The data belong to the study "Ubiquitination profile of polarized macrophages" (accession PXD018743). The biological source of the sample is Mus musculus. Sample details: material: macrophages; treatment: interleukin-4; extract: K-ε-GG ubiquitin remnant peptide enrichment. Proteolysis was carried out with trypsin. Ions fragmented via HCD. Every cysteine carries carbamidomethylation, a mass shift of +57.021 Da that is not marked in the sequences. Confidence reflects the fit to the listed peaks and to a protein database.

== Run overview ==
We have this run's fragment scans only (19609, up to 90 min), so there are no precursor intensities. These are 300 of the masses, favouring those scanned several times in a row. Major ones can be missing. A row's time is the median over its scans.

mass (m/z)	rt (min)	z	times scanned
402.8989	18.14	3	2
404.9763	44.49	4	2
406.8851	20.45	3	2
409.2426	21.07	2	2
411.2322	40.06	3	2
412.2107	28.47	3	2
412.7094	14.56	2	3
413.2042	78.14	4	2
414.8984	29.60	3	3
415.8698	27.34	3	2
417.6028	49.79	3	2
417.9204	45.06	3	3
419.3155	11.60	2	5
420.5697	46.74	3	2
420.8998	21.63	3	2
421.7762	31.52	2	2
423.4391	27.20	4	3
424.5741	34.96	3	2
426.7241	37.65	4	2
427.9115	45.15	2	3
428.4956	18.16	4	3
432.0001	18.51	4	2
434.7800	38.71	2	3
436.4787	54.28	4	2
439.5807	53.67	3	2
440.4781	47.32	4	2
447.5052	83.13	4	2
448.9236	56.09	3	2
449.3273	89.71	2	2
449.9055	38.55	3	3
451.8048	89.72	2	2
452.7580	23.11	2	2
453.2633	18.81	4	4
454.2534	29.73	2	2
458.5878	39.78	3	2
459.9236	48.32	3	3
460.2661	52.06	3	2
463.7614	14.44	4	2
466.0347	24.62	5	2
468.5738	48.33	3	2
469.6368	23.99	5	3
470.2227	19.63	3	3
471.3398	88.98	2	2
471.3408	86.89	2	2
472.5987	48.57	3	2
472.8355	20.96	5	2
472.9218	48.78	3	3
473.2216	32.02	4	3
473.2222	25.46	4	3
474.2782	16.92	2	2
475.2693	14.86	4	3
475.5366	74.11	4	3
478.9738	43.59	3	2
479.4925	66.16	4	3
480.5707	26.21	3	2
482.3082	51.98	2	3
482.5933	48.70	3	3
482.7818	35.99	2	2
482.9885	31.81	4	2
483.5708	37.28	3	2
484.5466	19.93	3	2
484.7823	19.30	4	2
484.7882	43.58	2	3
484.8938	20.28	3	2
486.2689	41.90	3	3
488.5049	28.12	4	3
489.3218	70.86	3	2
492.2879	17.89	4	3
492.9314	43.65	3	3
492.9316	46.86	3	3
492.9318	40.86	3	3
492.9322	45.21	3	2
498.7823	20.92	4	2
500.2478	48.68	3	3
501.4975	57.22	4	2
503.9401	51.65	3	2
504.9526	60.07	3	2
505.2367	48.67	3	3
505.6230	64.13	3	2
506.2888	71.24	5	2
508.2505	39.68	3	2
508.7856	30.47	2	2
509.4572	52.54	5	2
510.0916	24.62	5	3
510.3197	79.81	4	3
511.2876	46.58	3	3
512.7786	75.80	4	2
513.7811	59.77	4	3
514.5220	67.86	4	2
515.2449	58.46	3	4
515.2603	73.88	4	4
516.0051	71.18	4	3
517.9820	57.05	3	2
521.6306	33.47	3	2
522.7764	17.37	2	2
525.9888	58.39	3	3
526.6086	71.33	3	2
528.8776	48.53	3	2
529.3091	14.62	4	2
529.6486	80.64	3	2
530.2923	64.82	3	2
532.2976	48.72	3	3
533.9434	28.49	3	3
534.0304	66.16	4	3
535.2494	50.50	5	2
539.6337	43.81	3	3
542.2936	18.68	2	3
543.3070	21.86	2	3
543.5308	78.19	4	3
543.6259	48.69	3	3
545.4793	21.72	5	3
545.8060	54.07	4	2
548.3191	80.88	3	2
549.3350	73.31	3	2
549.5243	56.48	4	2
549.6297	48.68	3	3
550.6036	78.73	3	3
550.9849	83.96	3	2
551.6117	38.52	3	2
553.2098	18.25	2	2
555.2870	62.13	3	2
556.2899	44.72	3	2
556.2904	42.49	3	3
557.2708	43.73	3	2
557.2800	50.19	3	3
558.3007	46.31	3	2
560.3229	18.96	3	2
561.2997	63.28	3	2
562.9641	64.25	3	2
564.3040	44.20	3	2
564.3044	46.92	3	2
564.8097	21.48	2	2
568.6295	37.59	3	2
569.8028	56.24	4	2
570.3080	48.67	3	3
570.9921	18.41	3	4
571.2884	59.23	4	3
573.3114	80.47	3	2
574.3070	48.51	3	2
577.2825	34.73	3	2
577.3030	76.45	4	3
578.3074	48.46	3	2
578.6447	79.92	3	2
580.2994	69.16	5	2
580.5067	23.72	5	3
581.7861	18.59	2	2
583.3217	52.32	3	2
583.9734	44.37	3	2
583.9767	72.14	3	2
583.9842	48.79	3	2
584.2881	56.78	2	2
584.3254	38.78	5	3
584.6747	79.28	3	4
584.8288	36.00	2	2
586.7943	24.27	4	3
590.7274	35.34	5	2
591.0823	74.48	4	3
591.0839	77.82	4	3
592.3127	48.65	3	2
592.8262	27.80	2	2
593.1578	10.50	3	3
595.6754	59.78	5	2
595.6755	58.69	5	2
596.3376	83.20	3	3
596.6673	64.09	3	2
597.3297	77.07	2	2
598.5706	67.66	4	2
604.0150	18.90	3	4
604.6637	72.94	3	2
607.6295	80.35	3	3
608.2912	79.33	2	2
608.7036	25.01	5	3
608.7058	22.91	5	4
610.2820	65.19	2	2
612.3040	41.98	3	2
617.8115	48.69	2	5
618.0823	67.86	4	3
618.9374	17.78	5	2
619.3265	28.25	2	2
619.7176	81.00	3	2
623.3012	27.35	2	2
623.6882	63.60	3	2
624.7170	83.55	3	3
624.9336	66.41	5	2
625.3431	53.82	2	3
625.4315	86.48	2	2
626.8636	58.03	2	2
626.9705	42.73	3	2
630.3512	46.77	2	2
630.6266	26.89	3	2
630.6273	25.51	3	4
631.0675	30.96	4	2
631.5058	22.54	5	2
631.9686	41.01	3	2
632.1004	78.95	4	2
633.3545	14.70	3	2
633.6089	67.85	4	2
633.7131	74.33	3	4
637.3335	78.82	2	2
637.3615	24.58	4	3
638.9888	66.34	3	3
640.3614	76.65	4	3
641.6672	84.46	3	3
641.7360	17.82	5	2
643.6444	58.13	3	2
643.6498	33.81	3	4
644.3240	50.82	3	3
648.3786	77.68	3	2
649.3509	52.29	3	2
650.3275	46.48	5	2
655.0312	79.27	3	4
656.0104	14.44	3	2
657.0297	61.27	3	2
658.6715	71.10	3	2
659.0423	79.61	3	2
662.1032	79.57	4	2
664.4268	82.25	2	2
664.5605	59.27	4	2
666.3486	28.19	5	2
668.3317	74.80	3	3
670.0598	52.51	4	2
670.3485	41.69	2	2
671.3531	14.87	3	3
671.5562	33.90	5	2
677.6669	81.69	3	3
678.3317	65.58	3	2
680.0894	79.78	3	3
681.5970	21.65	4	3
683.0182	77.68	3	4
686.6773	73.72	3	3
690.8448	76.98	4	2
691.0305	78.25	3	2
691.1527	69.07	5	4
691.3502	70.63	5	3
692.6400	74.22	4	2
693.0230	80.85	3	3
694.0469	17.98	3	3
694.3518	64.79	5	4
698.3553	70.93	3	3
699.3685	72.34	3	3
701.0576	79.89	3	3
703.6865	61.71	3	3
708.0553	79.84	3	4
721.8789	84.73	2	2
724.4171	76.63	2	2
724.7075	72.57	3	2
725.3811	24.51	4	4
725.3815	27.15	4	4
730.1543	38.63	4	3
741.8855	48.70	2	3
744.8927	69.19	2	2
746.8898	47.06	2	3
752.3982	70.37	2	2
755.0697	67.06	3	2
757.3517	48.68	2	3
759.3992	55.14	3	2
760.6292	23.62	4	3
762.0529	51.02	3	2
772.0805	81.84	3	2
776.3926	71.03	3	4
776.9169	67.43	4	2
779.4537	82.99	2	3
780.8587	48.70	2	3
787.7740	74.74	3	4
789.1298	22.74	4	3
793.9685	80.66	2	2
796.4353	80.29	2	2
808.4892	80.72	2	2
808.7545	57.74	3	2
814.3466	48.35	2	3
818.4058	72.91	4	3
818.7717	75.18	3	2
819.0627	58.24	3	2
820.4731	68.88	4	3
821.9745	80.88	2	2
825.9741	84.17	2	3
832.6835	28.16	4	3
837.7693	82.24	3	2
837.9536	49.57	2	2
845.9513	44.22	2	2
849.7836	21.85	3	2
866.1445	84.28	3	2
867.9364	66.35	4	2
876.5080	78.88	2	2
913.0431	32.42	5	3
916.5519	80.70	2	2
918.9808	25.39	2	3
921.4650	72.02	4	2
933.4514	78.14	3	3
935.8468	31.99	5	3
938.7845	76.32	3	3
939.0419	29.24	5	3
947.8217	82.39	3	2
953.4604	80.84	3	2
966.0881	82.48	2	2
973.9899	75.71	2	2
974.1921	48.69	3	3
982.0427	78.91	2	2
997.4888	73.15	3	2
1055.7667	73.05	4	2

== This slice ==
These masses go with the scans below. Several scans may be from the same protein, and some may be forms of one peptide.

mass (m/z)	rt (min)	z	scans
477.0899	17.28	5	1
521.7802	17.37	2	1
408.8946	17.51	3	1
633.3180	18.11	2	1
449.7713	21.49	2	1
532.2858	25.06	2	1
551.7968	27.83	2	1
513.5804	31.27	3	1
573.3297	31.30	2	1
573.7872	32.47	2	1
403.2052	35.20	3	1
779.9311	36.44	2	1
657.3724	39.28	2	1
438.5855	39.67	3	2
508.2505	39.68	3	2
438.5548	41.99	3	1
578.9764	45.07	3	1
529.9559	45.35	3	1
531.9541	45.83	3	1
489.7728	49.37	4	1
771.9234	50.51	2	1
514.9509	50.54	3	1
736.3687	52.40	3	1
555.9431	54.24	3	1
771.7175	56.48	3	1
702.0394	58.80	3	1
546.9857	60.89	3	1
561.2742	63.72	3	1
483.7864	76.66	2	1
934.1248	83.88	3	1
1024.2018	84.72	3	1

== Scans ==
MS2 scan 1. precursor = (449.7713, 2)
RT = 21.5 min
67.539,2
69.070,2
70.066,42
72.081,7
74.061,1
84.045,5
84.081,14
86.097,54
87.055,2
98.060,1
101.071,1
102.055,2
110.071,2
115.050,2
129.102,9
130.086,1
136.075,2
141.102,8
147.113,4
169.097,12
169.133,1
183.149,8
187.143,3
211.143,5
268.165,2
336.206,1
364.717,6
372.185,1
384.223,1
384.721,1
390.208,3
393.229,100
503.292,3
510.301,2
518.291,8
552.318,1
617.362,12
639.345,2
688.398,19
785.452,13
Assignment: IPAVK[GG]EK
Est. probability: 0.95
Alternatives: none
What each peak is: 70.066 [immonium P], 72.081 [immonium V], 84.045 [immonium E-H2O], 84.081 [immonium K-NH3], 86.097 [immonium L/I], 102.055 [immonium E], 129.102 [y1-H2O], 130.086 [y1-NH3], 141.102 [internal-PA-CO], 147.113 [y1], 169.097 [internal-PA], 183.149 [a2], 211.143 [b2], 268.165 [internal-PAV], 372.185 [internal-K[GG]E], 384.223 [y6-H2O(2+)], 384.721 [y6-NH3(2+)], 393.229 [y6(2+)], 510.301 [internal-PAVK[GG]], 518.291 [y3], 617.362 [y4], 639.345 [internal-PAVK[GG]E], 688.398 [y5], 785.452 [y6]

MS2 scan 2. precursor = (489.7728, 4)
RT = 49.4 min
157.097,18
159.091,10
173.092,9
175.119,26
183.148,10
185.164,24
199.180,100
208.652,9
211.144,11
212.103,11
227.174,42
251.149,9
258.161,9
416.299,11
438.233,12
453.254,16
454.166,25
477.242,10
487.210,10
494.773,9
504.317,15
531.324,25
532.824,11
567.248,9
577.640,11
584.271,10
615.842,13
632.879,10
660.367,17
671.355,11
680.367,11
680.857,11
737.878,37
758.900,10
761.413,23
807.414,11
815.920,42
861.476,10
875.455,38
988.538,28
Assignment: LLVGVDEK[GG]LNTEDIKR
Est. probability: 0.99
Alternatives: none
What each peak is: 157.097 [internal-VG], 175.119 [y1], 199.180 [a2], 208.652 [y3(2+)], 227.174 [b2], 416.299 [y3], 438.233 [y7(2+)], 487.210 [internal-DEK[GG]], 494.773 [y8(2+)], 531.324 [y4], 615.842 [y9(2+)], 660.367 [y5], 671.355 [y10-H2O(2+)], 680.367 [y10(2+)], 737.878 [y11(2+)], 761.413 [y6], 807.414 [y13-NH3(2+)], 815.920 [y13(2+)], 875.455 [y7], 988.538 [y8]

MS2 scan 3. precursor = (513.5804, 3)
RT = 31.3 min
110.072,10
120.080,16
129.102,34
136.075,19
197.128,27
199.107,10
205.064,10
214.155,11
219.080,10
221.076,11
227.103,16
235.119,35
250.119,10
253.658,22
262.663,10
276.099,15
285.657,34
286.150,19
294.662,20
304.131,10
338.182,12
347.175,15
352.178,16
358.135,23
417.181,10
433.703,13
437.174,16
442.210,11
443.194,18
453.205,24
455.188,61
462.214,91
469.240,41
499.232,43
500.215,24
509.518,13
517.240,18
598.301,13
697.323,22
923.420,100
Assignment: QLAM[Oxidation]GVPEK[GG]PHSD
Est. probability: 0.99
Alternatives: none
What each peak is: 110.072 [immonium H], 197.128 [internal-VP], 199.107 [internal-PE-CO], 205.064 [internal-M[Oxidation]G], 214.155 [a2], 219.080 [internal-AM[Oxidation]], 221.076 [y2], 227.103 [internal-PE], 235.119 [internal-PH], 276.099 [internal-AM[Oxidation]G], 304.131 [internal-M[Oxidation]GV], 358.135 [y3], 437.174 [y4-H2O], 442.210 [b4-H2O], 443.194 [b4-NH3], 453.205 [y7-H2O(2+)], 455.188 [y4], 462.214 [y7(2+)], 469.240 [internal-PEK[GG]], 499.232 [b5-H2O], 500.215 [b5-NH3], 517.240 [b5], 598.301 [b6-H2O], 697.323 [y5], 923.420 [y7]

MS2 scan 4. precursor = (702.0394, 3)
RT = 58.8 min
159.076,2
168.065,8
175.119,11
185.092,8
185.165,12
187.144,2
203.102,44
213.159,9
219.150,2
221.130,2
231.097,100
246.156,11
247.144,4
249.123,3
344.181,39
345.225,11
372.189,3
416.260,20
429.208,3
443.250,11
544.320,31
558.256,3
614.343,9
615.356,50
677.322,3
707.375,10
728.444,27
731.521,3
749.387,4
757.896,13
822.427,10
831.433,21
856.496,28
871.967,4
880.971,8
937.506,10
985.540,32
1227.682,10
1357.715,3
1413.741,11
Assignment: TEIVFTGEK[GG]EQLAQAVAR
Est. probability: 0.99
Alternatives: none
What each peak is: 159.076 [internal-TG], 175.119 [y1], 185.165 [internal-IV-CO], 203.102 [a2], 213.159 [internal-IV], 219.150 [internal-VF-CO], 221.130 [internal-FT-CO], 231.097 [b2], 246.156 [y2], 247.144 [internal-VF], 249.123 [internal-FT], 344.181 [b3], 345.225 [y3], 372.189 [internal-EK[GG]], 416.260 [y4], 429.208 [internal-GEK[GG]], 443.250 [b4], 544.320 [y5], 614.343 [y10(2+)], 615.356 [y6], 707.375 [y12(2+)], 728.444 [y7], 749.387 [y13-NH3(2+)], 757.896 [y13(2+)], 822.427 [y14-H2O(2+)], 831.433 [y14(2+)], 856.496 [y8], 871.967 [y15-H2O(2+)], 880.971 [y15(2+)], 937.506 [y16(2+)], 985.540 [y9], 1227.682 [y10], 1413.741 [y12]

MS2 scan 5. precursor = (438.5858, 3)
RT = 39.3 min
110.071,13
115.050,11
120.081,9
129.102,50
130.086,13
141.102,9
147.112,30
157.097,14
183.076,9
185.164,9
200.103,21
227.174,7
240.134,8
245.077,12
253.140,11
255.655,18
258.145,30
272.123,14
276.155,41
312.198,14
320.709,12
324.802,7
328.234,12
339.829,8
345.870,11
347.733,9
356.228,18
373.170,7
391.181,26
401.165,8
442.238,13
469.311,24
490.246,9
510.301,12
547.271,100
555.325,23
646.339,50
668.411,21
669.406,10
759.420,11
Assignment: AQK[GG]LLVGVDEK
Est. probability: 0.99
Alternatives: none
What each peak is: 129.102 [y1-H2O], 130.086 [y1-NH3], 147.112 [y1], 157.097 [internal-VG], 183.076 [b2-NH3], 200.103 [b2], 227.174 [internal-LL], 245.077 [internal-DE], 258.145 [y2-H2O], 272.123 [internal-GVD], 276.155 [y2], 328.234 [internal-K[GG]L-CO], 356.228 [internal-K[GG]L], 373.170 [y3-H2O], 391.181 [y3], 401.165 [internal-GVDE], 442.238 [b3], 469.311 [internal-K[GG]LL], 490.246 [y4], 547.271 [y5], 555.325 [b4], 646.339 [y6], 668.411 [b5], 759.420 [y7]

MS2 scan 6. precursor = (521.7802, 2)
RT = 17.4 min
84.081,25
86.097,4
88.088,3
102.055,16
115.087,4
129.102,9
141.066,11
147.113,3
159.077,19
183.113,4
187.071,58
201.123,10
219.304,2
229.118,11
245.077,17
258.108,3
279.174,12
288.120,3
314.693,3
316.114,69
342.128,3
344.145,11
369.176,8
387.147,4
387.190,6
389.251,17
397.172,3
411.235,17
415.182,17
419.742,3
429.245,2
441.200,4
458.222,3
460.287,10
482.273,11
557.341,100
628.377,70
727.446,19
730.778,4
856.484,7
Assignment: ADEVAPAK[GG]K
Est. probability: 0.98
Alternatives: none
What each peak is: 84.081 [immonium K-NH3], 102.055 [immonium E], 129.102 [y1-H2O], 147.113 [y1], 159.077 [a2], 187.071 [b2], 201.123 [internal-EV-CO], 229.118 [internal-EV], 245.077 [internal-DE], 279.174 [y4(2+)], 288.120 [a3], 314.693 [y5(2+)], 316.114 [b3], 344.145 [internal-DEV], 387.190 [a4], 389.251 [y2], 397.172 [b4-H2O], 411.235 [internal-PAK[GG]], 415.182 [b4], 419.742 [y7-H2O(2+)], 460.287 [y3], 482.273 [internal-APAK[GG]], 557.341 [y4], 628.377 [y5], 727.446 [y6], 856.484 [y7]

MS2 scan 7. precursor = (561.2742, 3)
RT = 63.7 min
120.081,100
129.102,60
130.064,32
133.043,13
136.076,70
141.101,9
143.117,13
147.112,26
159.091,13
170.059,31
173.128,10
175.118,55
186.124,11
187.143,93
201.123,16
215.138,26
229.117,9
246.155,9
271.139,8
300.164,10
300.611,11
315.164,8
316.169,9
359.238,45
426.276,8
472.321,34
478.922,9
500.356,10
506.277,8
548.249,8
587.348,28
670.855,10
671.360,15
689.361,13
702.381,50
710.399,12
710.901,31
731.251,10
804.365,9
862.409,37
Assignment: GK[GG]FLEMCDDLLAR
Est. probability: 0.99
Alternatives: none
What each peak is: 120.081 [immonium F], 133.043 [immonium C(cam)], 175.118 [y1], 201.123 [internal-DL-CO], 229.117 [internal-DL], 246.155 [y2], 300.164 [b2], 359.238 [y3], 472.321 [y4], 587.348 [y5], 671.360 [b5-H2O], 689.361 [b5], 702.381 [y6], 862.409 [y7]

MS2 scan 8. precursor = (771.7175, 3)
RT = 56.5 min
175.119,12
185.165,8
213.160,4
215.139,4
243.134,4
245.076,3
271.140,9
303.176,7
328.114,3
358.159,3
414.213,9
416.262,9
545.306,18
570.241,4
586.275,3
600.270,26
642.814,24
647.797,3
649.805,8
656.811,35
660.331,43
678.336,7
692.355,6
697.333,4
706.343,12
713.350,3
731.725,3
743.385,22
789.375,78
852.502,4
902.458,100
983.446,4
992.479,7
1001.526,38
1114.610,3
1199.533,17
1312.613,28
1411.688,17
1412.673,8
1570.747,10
Assignment: SK[GG]YIHPDDELVLEDELQR
Est. probability: 0.99
Alternatives: none
What each peak is: 175.119 [y1], 185.165 [internal-LV-CO], 213.160 [internal-LV], 215.139 [internal-EL-CO], 243.134 [internal-EL], 245.076 [internal-DE], 303.176 [y2], 328.114 [internal-PDD], 358.159 [internal-DEL], 414.213 [internal-YIH], 416.262 [y3], 545.306 [y4], 570.241 [internal-PDDEL], 600.270 [b9(2+)], 656.811 [b10(2+)], 660.331 [y5], 697.333 [b11-H2O(2+)], 706.343 [b11(2+)], 743.385 [b5], 789.375 [y6], 902.458 [y7], 992.479 [y16(2+)], 1001.526 [y8], 1114.610 [y9], 1199.533 [b9], 1312.613 [b10], 1411.688 [b11], 1570.747 [y13]

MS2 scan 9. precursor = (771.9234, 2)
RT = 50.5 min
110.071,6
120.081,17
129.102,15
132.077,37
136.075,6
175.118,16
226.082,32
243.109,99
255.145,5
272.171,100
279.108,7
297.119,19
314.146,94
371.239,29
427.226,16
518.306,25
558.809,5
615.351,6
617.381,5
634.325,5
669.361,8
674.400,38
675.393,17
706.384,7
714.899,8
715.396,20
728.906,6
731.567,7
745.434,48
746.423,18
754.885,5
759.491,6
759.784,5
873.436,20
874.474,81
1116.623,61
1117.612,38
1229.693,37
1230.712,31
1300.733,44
Assignment: NQALK[GG]EAGVFVPR
Est. probability: 0.99
Alternatives: none
What each peak is: 120.081 [immonium F], 175.118 [y1], 226.082 [b2-NH3], 243.109 [b2], 255.145 [y2-NH3], 272.171 [y2], 297.119 [b3-NH3], 314.146 [b3], 371.239 [y3], 427.226 [b4], 518.306 [y4], 558.809 [y9(2+)], 615.351 [y10(2+)], 617.381 [y5], 669.361 [b5], 674.400 [y6], 706.384 [y12-NH3(2+)], 714.899 [y12(2+)], 745.434 [y7], 874.474 [y8], 1116.623 [y9], 1229.693 [y10], 1300.733 [y11]

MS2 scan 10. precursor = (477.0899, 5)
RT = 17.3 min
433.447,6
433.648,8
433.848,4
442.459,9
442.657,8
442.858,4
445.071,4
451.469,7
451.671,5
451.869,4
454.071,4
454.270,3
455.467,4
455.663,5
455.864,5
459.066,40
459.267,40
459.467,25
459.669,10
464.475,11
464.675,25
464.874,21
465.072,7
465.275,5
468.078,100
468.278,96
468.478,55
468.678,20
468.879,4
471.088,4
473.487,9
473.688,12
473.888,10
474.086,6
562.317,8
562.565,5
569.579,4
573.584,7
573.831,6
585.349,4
Assignment: none found

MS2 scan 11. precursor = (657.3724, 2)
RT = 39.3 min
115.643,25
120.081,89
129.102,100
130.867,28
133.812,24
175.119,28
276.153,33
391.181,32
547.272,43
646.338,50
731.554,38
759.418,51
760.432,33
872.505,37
The same neutral mass as scan 5, at another charge and at about the same time. Recurring here: scan 5's y2, y3, y5, y6 and y7.
Assignment: AQK[GG]LLVGVDEK
Est. probability: 0.99
Alternatives: none
What each peak is: 129.102 [y1-H2O], 276.153 [y2], 391.181 [y3], 547.272 [y5], 646.338 [y6], 759.418 [y7], 872.505 [y8]

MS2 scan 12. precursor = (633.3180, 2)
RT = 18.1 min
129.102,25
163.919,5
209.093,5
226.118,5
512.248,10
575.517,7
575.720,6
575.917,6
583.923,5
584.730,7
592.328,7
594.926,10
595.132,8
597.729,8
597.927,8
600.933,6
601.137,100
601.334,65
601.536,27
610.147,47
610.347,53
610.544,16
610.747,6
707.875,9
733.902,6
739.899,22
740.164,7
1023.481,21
Assignment: unidentified

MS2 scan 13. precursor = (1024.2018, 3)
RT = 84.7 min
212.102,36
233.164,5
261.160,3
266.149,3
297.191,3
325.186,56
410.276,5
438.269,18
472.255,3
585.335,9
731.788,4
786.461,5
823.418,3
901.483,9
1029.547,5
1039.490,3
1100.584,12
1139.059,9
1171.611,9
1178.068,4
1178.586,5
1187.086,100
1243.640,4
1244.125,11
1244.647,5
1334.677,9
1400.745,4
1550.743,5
Assignment: FIPNILPPAVESELSEYAAQDQK[GG]LQR
Est. probability: 0.90
Alternatives: none
What each peak is: 212.102 [internal-PN], 233.164 [a2], 261.160 [b2], 266.149 [internal-PPA], 325.186 [internal-IPN], 438.269 [internal-IPNI], 472.255 [b4], 585.335 [b5], 786.461 [y5], 823.418 [y13-H2O(2+)], 901.483 [y6], 1029.547 [y7], 1100.584 [y8], 1171.611 [y9], 1178.068 [y20-H2O(2+)], 1178.586 [y20-NH3(2+)], 1187.086 [y20(2+)], 1243.640 [y21(2+)], 1334.677 [y10], 1550.743 [y12]

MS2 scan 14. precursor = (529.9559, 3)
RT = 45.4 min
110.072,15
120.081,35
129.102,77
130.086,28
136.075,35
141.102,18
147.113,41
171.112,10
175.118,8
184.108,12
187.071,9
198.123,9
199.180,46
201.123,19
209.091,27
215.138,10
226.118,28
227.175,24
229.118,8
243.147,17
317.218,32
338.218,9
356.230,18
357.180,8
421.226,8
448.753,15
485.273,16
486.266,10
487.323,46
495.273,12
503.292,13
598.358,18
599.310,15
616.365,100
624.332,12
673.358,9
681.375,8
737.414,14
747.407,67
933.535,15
Assignment: NKLENK[GG]MEGIGLK
Est. probability: 0.99
Alternatives: none
What each peak is: 129.102 [y1-H2O], 130.086 [y1-NH3], 147.113 [y1], 171.112 [internal-GI], 187.071 [internal-EG], 226.118 [b2-NH3], 243.147 [b2], 317.218 [y3], 338.218 [b3-H2O], 356.230 [b3], 421.226 [b6(2+)], 485.273 [b4], 486.266 [y8-H2O(2+)], 487.323 [y5], 495.273 [y8(2+)], 598.358 [y6-H2O], 599.310 [b5], 616.365 [y6], 673.358 [y11(2+)], 737.414 [y12(2+)], 747.407 [y7]

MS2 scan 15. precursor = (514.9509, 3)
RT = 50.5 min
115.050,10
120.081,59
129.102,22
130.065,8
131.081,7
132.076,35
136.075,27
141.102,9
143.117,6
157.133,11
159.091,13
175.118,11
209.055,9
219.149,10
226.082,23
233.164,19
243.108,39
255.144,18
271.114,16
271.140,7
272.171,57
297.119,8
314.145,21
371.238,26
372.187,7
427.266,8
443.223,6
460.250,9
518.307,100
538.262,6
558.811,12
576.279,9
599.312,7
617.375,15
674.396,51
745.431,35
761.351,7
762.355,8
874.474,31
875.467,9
Same neutral mass as scan 9, at another charge and at about the same time. The peaks in common include that scan's y2, y3, y4, y5, y6, y7, y8 and y9(2+).
Assignment: NQALK[GG]EAGVFVPR
Est. probability: 0.99
Alternatives: none
What each peak is: 120.081 [immonium F], 175.118 [y1], 226.082 [b2-NH3], 243.108 [b2], 255.144 [y2-NH3], 272.171 [y2], 297.119 [b3-NH3], 314.145 [b3], 371.238 [y3], 372.187 [internal-K[GG]E], 427.266 [internal-ALK[GG]], 443.223 [internal-K[GG]EA], 518.307 [y4], 558.811 [y9(2+)], 617.375 [y5], 674.396 [y6], 745.431 [y7], 874.474 [y8]

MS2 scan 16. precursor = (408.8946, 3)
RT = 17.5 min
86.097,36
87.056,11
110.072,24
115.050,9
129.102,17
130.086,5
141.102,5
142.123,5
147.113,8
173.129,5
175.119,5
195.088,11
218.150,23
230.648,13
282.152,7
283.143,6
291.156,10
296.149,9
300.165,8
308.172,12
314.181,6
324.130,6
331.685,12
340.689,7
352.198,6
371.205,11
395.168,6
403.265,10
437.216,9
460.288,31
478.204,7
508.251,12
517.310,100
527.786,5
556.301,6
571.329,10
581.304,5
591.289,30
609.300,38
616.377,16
Assignment: LGHEATVGK[GG]AK
Est. probability: 0.99
Alternatives: none
What each peak is: 86.097 [immonium L/I], 110.072 [immonium H], 129.102 [y1-H2O], 130.086 [y1-NH3], 147.113 [y1], 195.088 [internal-GH], 218.150 [y2], 230.648 [y3(2+)], 296.149 [b6-H2O(2+)], 300.165 [internal-GK[GG]], 308.172 [b3], 314.181 [internal-K[GG]A], 324.130 [internal-GHE], 371.205 [internal-GK[GG]A], 395.168 [internal-GHEA], 437.216 [b4], 460.288 [y3], 508.251 [b5], 517.310 [y4], 527.786 [y9(2+)], 556.301 [y10(2+)], 581.304 [a6], 591.289 [b6-H2O], 609.300 [b6], 616.377 [y5]

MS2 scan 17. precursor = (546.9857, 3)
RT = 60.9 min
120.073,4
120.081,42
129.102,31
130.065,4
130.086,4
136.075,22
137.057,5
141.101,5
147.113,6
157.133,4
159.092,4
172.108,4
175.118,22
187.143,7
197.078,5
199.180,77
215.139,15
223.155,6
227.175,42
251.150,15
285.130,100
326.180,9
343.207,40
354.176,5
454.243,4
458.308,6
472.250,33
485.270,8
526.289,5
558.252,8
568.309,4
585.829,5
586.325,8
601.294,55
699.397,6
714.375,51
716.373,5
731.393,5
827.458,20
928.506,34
Assignment: LLLEK[GG]TLLEEPAR
Est. probability: 0.99
Alternatives: none
What each peak is: 172.108 [y3(2+)], 175.118 [y1], 187.143 [internal-TL-CO], 199.180 [a2], 215.139 [internal-TL], 227.175 [b2], 326.180 [y3-NH3], 343.207 [y3], 454.243 [y4-H2O], 472.250 [y4], 485.270 [internal-LEK[GG]], 585.829 [y9(2+)], 601.294 [y5], 714.375 [y6], 827.458 [y7], 928.506 [y8]

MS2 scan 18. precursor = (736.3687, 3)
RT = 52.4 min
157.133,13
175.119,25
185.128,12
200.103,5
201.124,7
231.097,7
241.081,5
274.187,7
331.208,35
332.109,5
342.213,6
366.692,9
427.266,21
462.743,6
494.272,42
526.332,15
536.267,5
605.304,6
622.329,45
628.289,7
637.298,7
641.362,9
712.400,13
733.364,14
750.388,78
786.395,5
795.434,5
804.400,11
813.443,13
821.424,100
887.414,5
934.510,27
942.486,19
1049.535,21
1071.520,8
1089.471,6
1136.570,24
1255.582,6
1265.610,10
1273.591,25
Assignment: LAK[GG]VDATEESDLAQQYGVR
Est. probability: 0.99
Alternatives: none
What each peak is: 157.133 [a2], 175.119 [y1], 185.128 [b2], 200.103 [internal-AQ], 231.097 [internal-TE], 274.187 [y2], 331.208 [y3], 332.109 [internal-ESD], 342.213 [internal-K[GG]V], 427.266 [b3], 462.743 [b8-H2O(2+)], 494.272 [y4], 526.332 [b4], 536.267 [b9(2+)], 605.304 [y5-NH3], 622.329 [y5], 628.289 [b11-H2O(2+)], 637.298 [b11(2+)], 641.362 [b5], 712.400 [b6], 733.364 [y6-NH3], 750.388 [y6], 795.434 [b7-H2O], 804.400 [y7-NH3], 813.443 [b7], 821.424 [y7], 934.510 [y8], 942.486 [b8], 1049.535 [y9], 1071.520 [b9], 1136.570 [y10], 1255.582 [b11-H2O], 1265.610 [y11], 1273.591 [b11]

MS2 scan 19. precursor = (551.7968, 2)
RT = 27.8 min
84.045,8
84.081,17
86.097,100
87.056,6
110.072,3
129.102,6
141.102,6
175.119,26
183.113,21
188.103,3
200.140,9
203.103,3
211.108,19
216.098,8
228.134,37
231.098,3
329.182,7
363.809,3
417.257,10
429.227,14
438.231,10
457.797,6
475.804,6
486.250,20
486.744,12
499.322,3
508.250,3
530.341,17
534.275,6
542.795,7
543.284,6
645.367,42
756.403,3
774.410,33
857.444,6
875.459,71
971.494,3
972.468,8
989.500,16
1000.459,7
Assignment: LNTEDIK[GG]R
Est. probability: 0.99
Alternatives: none
What each peak is: 84.045 [immonium E-H2O], 86.097 [immonium L/I], 87.056 [immonium N], 175.119 [y1], 188.103 [internal-NT-CO], 200.140 [a2], 203.103 [internal-TE-CO], 211.108 [b2-NH3], 216.098 [internal-NT], 228.134 [b2], 231.098 [internal-TE], 329.182 [b3], 417.257 [y2], 429.227 [y6-H2O(2+)], 438.231 [y6(2+)], 486.250 [y7-H2O(2+)], 486.744 [y7-NH3(2+)], 530.341 [y3], 542.795 [precursor-H2O(2+)], 543.284 [precursor-NH3(2+)], 645.367 [y4], 756.403 [y5-H2O], 774.410 [y5], 857.444 [y6-H2O], 875.459 [y6], 971.494 [y7-H2O], 972.468 [y7-NH3], 989.500 [y7]

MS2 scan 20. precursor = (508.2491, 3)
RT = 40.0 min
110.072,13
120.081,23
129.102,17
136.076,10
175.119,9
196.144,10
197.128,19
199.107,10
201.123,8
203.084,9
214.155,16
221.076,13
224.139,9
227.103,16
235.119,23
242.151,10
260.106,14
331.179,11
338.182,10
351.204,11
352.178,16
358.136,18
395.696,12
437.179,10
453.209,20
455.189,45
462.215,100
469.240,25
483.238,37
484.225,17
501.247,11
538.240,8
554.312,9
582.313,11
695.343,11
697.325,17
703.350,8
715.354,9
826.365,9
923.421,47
Relative to scan 3, this peptide measures about 15.99 Da lighter. Recurring here: scan 3's y2, y3, y4, y5, y7 and y7(2+). Shifted by that mass: that scan's b5 to 501.247.
Assignment: QLAMGVPEK[GG]PHSD
Est. probability: 0.99
Alternatives: none
What each peak is: 110.072 [immonium H], 197.128 [internal-VP], 199.107 [internal-PE-CO], 203.084 [internal-AM], 214.155 [a2], 221.076 [y2], 224.139 [b2-H2O], 227.103 [internal-PE], 235.119 [internal-PH], 242.151 [b2], 260.106 [internal-AMG], 358.136 [y3], 437.179 [y4-H2O], 453.209 [y7-H2O(2+)], 455.189 [y4], 462.215 [y7(2+)], 469.240 [internal-PEK[GG]], 483.238 [b5-H2O], 484.225 [b5-NH3], 501.247 [b5], 582.313 [b6-H2O], 695.343 [b12(2+)], 697.325 [y5], 703.350 [internal-PEK[GG]PH], 826.365 [y6], 923.421 [y7]

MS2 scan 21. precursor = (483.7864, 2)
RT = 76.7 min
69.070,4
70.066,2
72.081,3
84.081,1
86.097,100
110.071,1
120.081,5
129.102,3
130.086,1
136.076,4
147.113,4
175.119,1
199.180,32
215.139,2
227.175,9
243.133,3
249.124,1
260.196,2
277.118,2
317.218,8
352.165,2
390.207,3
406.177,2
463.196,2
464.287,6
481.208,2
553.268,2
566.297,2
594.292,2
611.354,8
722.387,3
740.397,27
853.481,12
Assignment: ILEFFGLK
Est. probability: 0.99
Alternatives: none
What each peak is: 84.081 [immonium K-NH3], 86.097 [immonium L/I], 120.081 [immonium F], 129.102 [y1-H2O], 130.086 [y1-NH3], 147.113 [y1], 199.180 [a2], 215.139 [internal-LE-CO], 227.175 [b2], 243.133 [internal-LE], 249.124 [internal-EF-CO], 260.196 [y2], 277.118 [internal-EF], 317.218 [y3], 352.165 [internal-FFG], 464.287 [y4], 481.208 [internal-EFFG], 611.354 [y5], 722.387 [y6-H2O], 740.397 [y6], 853.481 [y7]

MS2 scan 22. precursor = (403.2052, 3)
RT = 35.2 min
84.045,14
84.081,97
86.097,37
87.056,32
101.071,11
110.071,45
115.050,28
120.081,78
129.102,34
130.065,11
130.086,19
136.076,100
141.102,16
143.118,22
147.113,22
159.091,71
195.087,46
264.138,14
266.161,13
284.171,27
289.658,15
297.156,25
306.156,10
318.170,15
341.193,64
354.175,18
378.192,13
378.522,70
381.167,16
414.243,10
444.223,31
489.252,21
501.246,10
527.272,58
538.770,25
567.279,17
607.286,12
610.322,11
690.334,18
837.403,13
Assignment: QK[GG]FYWGHK
Est. probability: 0.99
Alternatives: none
What each peak is: 84.045 [immonium Q-NH3], 84.081 [immonium K-NH3], 101.071 [a1], 110.071 [immonium H], 120.081 [immonium F], 129.102 [y1-H2O], 130.086 [y1-NH3], 136.076 [immonium Y], 147.113 [y1], 159.091 [immonium W], 195.087 [internal-GH], 264.138 [y4(2+)], 266.161 [y2-H2O], 284.171 [y2], 341.193 [y3], 354.175 [b2-NH3], 381.167 [internal-WGH], 501.246 [b3-NH3], 527.272 [y4], 690.334 [y5], 837.403 [y6]

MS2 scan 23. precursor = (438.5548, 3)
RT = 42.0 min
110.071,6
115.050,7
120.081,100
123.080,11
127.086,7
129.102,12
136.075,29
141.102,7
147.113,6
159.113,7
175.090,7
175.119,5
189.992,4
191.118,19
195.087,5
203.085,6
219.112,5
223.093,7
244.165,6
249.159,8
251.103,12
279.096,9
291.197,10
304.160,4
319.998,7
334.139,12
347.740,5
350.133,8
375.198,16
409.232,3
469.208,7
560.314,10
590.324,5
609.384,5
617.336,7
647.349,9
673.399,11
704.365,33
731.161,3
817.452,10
Assignment: FADYISK[GG]ARE
Est. probability: 0.99
Alternatives: none
What each peak is: 120.081 [immonium F], 136.075 [immonium Y], 191.118 [a2], 219.112 [b2], 251.103 [internal-DY-CO], 279.096 [internal-DY], 304.160 [y2], 334.139 [b3], 350.133 [internal-ADY], 375.198 [y3], 409.232 [y6(2+)], 617.336 [y4], 704.365 [y5], 817.452 [y6]

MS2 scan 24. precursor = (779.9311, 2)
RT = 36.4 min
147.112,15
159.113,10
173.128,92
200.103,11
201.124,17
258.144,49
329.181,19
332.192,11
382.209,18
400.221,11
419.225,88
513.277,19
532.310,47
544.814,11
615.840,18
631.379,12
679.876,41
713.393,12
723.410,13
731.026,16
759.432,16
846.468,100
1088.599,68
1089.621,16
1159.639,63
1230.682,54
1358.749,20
Assignment: SIGAAAK[GG]SQVISNAK
Est. probability: 0.99
Alternatives: none
What each peak is: 147.112 [y1], 173.128 [a2], 200.103 [internal-GAA], 201.124 [b2], 258.144 [b3], 329.181 [b4], 332.192 [y3], 382.209 [b5-H2O], 400.221 [b5], 419.225 [y4], 532.310 [y5], 544.814 [y9(2+)], 615.840 [y11(2+)], 631.379 [y6], 679.876 [y13(2+)], 713.393 [b7], 759.432 [y7], 846.468 [y8], 1088.599 [y9], 1159.639 [y10], 1230.682 [y11], 1358.749 [y13]

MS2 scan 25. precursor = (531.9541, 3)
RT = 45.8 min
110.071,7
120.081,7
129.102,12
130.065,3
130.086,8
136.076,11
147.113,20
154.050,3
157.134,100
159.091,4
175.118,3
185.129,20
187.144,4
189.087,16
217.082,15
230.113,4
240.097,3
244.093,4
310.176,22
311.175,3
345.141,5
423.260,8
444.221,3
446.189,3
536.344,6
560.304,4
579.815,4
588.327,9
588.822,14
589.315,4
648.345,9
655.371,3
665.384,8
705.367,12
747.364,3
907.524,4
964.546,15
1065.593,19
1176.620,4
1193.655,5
Assignment: AISEQTGK[GG]ELLYK
Est. probability: 0.99
Alternatives: none
What each peak is: 129.102 [y1-H2O], 130.086 [y1-NH3], 136.076 [immonium Y], 147.113 [y1], 157.134 [a2], 185.129 [b2], 189.087 [internal-SE-CO], 217.082 [internal-SE], 230.113 [internal-QT], 310.176 [y2], 345.141 [internal-SEQ], 423.260 [y3], 446.189 [internal-SEQT], 536.344 [y4], 588.327 [y9-H2O(2+)], 588.822 [y9-NH3(2+)], 665.384 [y5], 705.367 [y11(2+)], 907.524 [y6], 964.546 [y7], 1065.593 [y8], 1176.620 [y9-NH3], 1193.655 [y9]

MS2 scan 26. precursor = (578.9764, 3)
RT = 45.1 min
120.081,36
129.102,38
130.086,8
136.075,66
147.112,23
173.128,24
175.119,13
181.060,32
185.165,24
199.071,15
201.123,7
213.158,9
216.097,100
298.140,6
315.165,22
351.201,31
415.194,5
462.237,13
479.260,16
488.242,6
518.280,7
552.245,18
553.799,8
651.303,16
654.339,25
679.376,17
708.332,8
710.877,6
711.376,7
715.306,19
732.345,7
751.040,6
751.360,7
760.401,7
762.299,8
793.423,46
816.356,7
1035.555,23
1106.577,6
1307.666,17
Assignment: SQVISNAK[GG]NTVQGFK
Est. probability: 0.99
Alternatives: none
What each peak is: 120.081 [immonium F], 129.102 [y1-H2O], 130.086 [y1-NH3], 147.112 [y1], 173.128 [internal-IS-CO], 185.165 [internal-VI-CO], 199.071 [b2-NH3], 201.123 [internal-IS], 213.158 [internal-VI], 216.097 [b2], 298.140 [b3-NH3], 315.165 [b3], 351.201 [y3], 462.237 [y4-NH3], 479.260 [y4], 518.280 [y8(2+)], 553.799 [y9(2+)], 654.339 [y11(2+)], 679.376 [y6], 710.877 [y12(2+)], 711.376 [y12(2+) isotope], 793.423 [y7], 1035.555 [y8], 1307.666 [y11]

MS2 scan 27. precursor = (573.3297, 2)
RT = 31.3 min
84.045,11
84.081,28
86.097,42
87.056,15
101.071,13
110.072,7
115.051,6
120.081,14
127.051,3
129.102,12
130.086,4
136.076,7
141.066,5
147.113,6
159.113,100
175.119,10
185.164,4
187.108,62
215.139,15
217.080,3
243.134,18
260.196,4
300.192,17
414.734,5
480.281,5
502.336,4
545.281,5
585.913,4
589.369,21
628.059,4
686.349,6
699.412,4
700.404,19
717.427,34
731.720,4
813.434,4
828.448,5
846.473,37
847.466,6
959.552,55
Assignment: SVLEQSK[GG]LK
Est. probability: 0.99
Alternatives: none
What each peak is: 84.045 [immonium E-H2O], 84.081 [immonium K-NH3], 86.097 [immonium L/I], 101.071 [immonium Q], 129.102 [y1-H2O], 130.086 [y1-NH3], 147.113 [y1], 159.113 [a2], 187.108 [b2], 215.139 [internal-LE-CO], 243.134 [internal-LE], 260.196 [y2], 300.192 [b3], 414.734 [y6-H2O(2+)], 480.281 [y7(2+)], 502.336 [y3], 589.369 [y4], 699.412 [y5-H2O], 700.404 [y5-NH3], 717.427 [y5], 846.473 [y6], 959.552 [y7]

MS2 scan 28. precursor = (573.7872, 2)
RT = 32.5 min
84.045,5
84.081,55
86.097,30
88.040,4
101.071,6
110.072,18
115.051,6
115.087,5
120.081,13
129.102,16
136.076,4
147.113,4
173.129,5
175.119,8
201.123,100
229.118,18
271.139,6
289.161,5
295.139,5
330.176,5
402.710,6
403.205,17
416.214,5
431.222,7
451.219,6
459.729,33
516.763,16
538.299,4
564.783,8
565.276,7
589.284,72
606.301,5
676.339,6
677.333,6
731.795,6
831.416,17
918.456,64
Assignment: DISK[GG]WNNR
Est. probability: 0.99
Alternatives: none
What each peak is: 86.097 [immonium L/I], 88.040 [a1], 175.119 [y1], 201.123 [a2], 229.118 [b2], 289.161 [y2], 330.176 [internal-SK[GG]], 403.205 [y3], 416.214 [y5(2+)], 451.219 [y6-NH3(2+)], 459.729 [y6(2+)], 564.783 [precursor-H2O(2+)], 565.276 [precursor-NH3(2+)], 589.284 [y4], 831.416 [y5], 918.456 [y6]

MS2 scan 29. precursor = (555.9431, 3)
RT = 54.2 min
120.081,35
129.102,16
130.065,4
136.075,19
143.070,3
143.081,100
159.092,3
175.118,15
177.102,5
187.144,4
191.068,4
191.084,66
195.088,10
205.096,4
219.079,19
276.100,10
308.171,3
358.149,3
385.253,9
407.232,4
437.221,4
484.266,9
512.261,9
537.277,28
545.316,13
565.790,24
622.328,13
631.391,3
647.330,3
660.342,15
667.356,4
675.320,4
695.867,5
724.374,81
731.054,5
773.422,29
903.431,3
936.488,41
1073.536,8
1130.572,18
Assignment: SMGFIGHYLDQK[GG]R
Est. probability: 0.99
Alternatives: none
What each peak is: 120.081 [immonium F], 136.075 [immonium Y], 175.118 [y1], 177.102 [internal-GF-CO], 191.084 [a2], 195.088 [internal-GH], 205.096 [internal-GF], 219.079 [b2], 276.100 [b3], 308.171 [internal-IGH], 358.149 [internal-GHY], 537.277 [y7(2+)], 545.316 [y3], 565.790 [y8(2+)], 622.328 [y9(2+)], 660.342 [y4], 695.867 [y10(2+)], 724.374 [y11(2+)], 773.422 [y5], 936.488 [y6], 1073.536 [y7], 1130.572 [y8]

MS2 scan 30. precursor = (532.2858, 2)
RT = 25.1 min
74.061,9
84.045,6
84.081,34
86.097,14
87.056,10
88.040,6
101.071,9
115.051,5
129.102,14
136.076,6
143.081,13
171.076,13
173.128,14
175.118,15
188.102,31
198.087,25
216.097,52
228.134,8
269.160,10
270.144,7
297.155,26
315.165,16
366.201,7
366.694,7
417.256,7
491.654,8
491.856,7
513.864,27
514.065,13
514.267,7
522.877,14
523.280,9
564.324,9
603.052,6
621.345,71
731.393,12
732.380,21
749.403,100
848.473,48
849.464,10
Assignment: NTVQGFK[GG]R
Est. probability: 0.99
Alternatives: none
What each peak is: 74.061 [immonium T], 84.045 [immonium Q-NH3], 87.056 [a1], 101.071 [immonium Q], 175.118 [y1], 188.102 [a2], 198.087 [b2-H2O], 216.097 [b2], 228.134 [internal-VQ], 297.155 [b3-H2O], 315.165 [b3], 366.694 [y5-NH3(2+)], 417.256 [y2], 523.280 [precursor-H2O(2+)], 564.324 [y3], 621.345 [y4], 732.380 [y5-NH3], 749.403 [y5], 848.473 [y6]

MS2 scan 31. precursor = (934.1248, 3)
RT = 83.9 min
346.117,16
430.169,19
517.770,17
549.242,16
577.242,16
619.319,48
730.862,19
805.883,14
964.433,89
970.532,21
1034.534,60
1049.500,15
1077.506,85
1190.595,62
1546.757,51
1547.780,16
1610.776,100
Assignment: unidentified

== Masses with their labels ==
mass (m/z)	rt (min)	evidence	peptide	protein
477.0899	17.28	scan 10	unknown	-
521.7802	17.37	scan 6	ADEVAPAK[GG]K	Acly
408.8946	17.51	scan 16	LGHEATVGK[GG]AK	Acly
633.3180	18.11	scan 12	unknown	-
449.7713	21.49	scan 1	IPAVK[GG]EK	Hspa4
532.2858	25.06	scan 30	NTVQGFK[GG]R	Hspa4
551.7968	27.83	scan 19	LNTEDIK[GG]R	Acly
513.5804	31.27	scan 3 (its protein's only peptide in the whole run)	QLAM[Oxidation]GVPEK[GG]PHSD	Insig1 (rests on one peptide)
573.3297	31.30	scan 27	SVLEQSK[GG]LK	Hspa4
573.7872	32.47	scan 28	DISK[GG]WNNR	Arl6ip5
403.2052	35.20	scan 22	QK[GG]FYWGHK	Acly
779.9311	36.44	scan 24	SIGAAAK[GG]SQVISNAK	Hspa4
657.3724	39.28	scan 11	AQK[GG]LLVGVDEK	Acly
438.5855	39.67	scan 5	AQK[GG]LLVGVDEK	Acly
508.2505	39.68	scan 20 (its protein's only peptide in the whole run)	QLAMGVPEK[GG]PHSD	Insig1 (rests on one peptide)
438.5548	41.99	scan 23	FADYISK[GG]ARE	Arl6ip5
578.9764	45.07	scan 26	SQVISNAK[GG]NTVQGFK	Hspa4
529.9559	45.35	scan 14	NKLENK[GG]MEGIGLK	Arl6ip5
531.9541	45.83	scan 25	AISEQTGK[GG]ELLYK	Acly
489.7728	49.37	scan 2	LLVGVDEK[GG]LNTEDIKR	Acly
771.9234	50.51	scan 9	NQALK[GG]EAGVFVPR	Acly
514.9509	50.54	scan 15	NQALK[GG]EAGVFVPR	Acly
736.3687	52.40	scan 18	LAK[GG]VDATEESDLAQQYGVR	P4hb
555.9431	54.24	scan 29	SMGFIGHYLDQK[GG]R	Acly
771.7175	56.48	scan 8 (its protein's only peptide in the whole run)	SK[GG]YIHPDDELVLEDELQR	Pold2 (rests on one peptide)
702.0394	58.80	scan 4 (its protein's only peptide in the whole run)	TEIVFTGEK[GG]EQLAQAVAR	Hdlbp (rests on one peptide)
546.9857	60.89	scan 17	LLLEK[GG]TLLEEPAR	Cep350
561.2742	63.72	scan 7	GK[GG]FLEMCDDLLAR	Hspa4
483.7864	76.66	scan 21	ILEFFGLK	P4hb
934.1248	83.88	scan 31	unknown	-
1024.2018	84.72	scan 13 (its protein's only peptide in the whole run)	FIPNILPPAVESELSEYAAQDQK[GG]LQR	Cacul1 (rests on one peptide)

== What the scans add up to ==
- Scans 1, 7, 24, 26, 27 and 30: 6 peptides of Heat shock 70 kDa protein 4 (Hspa4, Q61316). These scans cover residues 47-69, 304-316, 323-331 and 347-353 of its 841 residues.
- Scans 2, 5, 6, 9, 11, 15, 16, 19, 22, 25 and 29: 9 peptides of ATP-citrate synthase (Acly, Q91V92). These scans cover residues 5-17, 89-99, 149-167, 461-469, 529-536, 766-778 and 1056-1068 of its 1091 residues.
- Scans 14, 23 and 28: 3 peptides of PRA1 family protein 3 (Arl6ip5, Q8R5J9). These scans cover residues 28-35, 146-158 and 179-188 of its 188 residues.
- Scans 18 and 21: 2 peptides of Protein disulfide-isomerase (P4hb, P09103). These scans cover residues 81-99 and 303-310 of its 509 residues.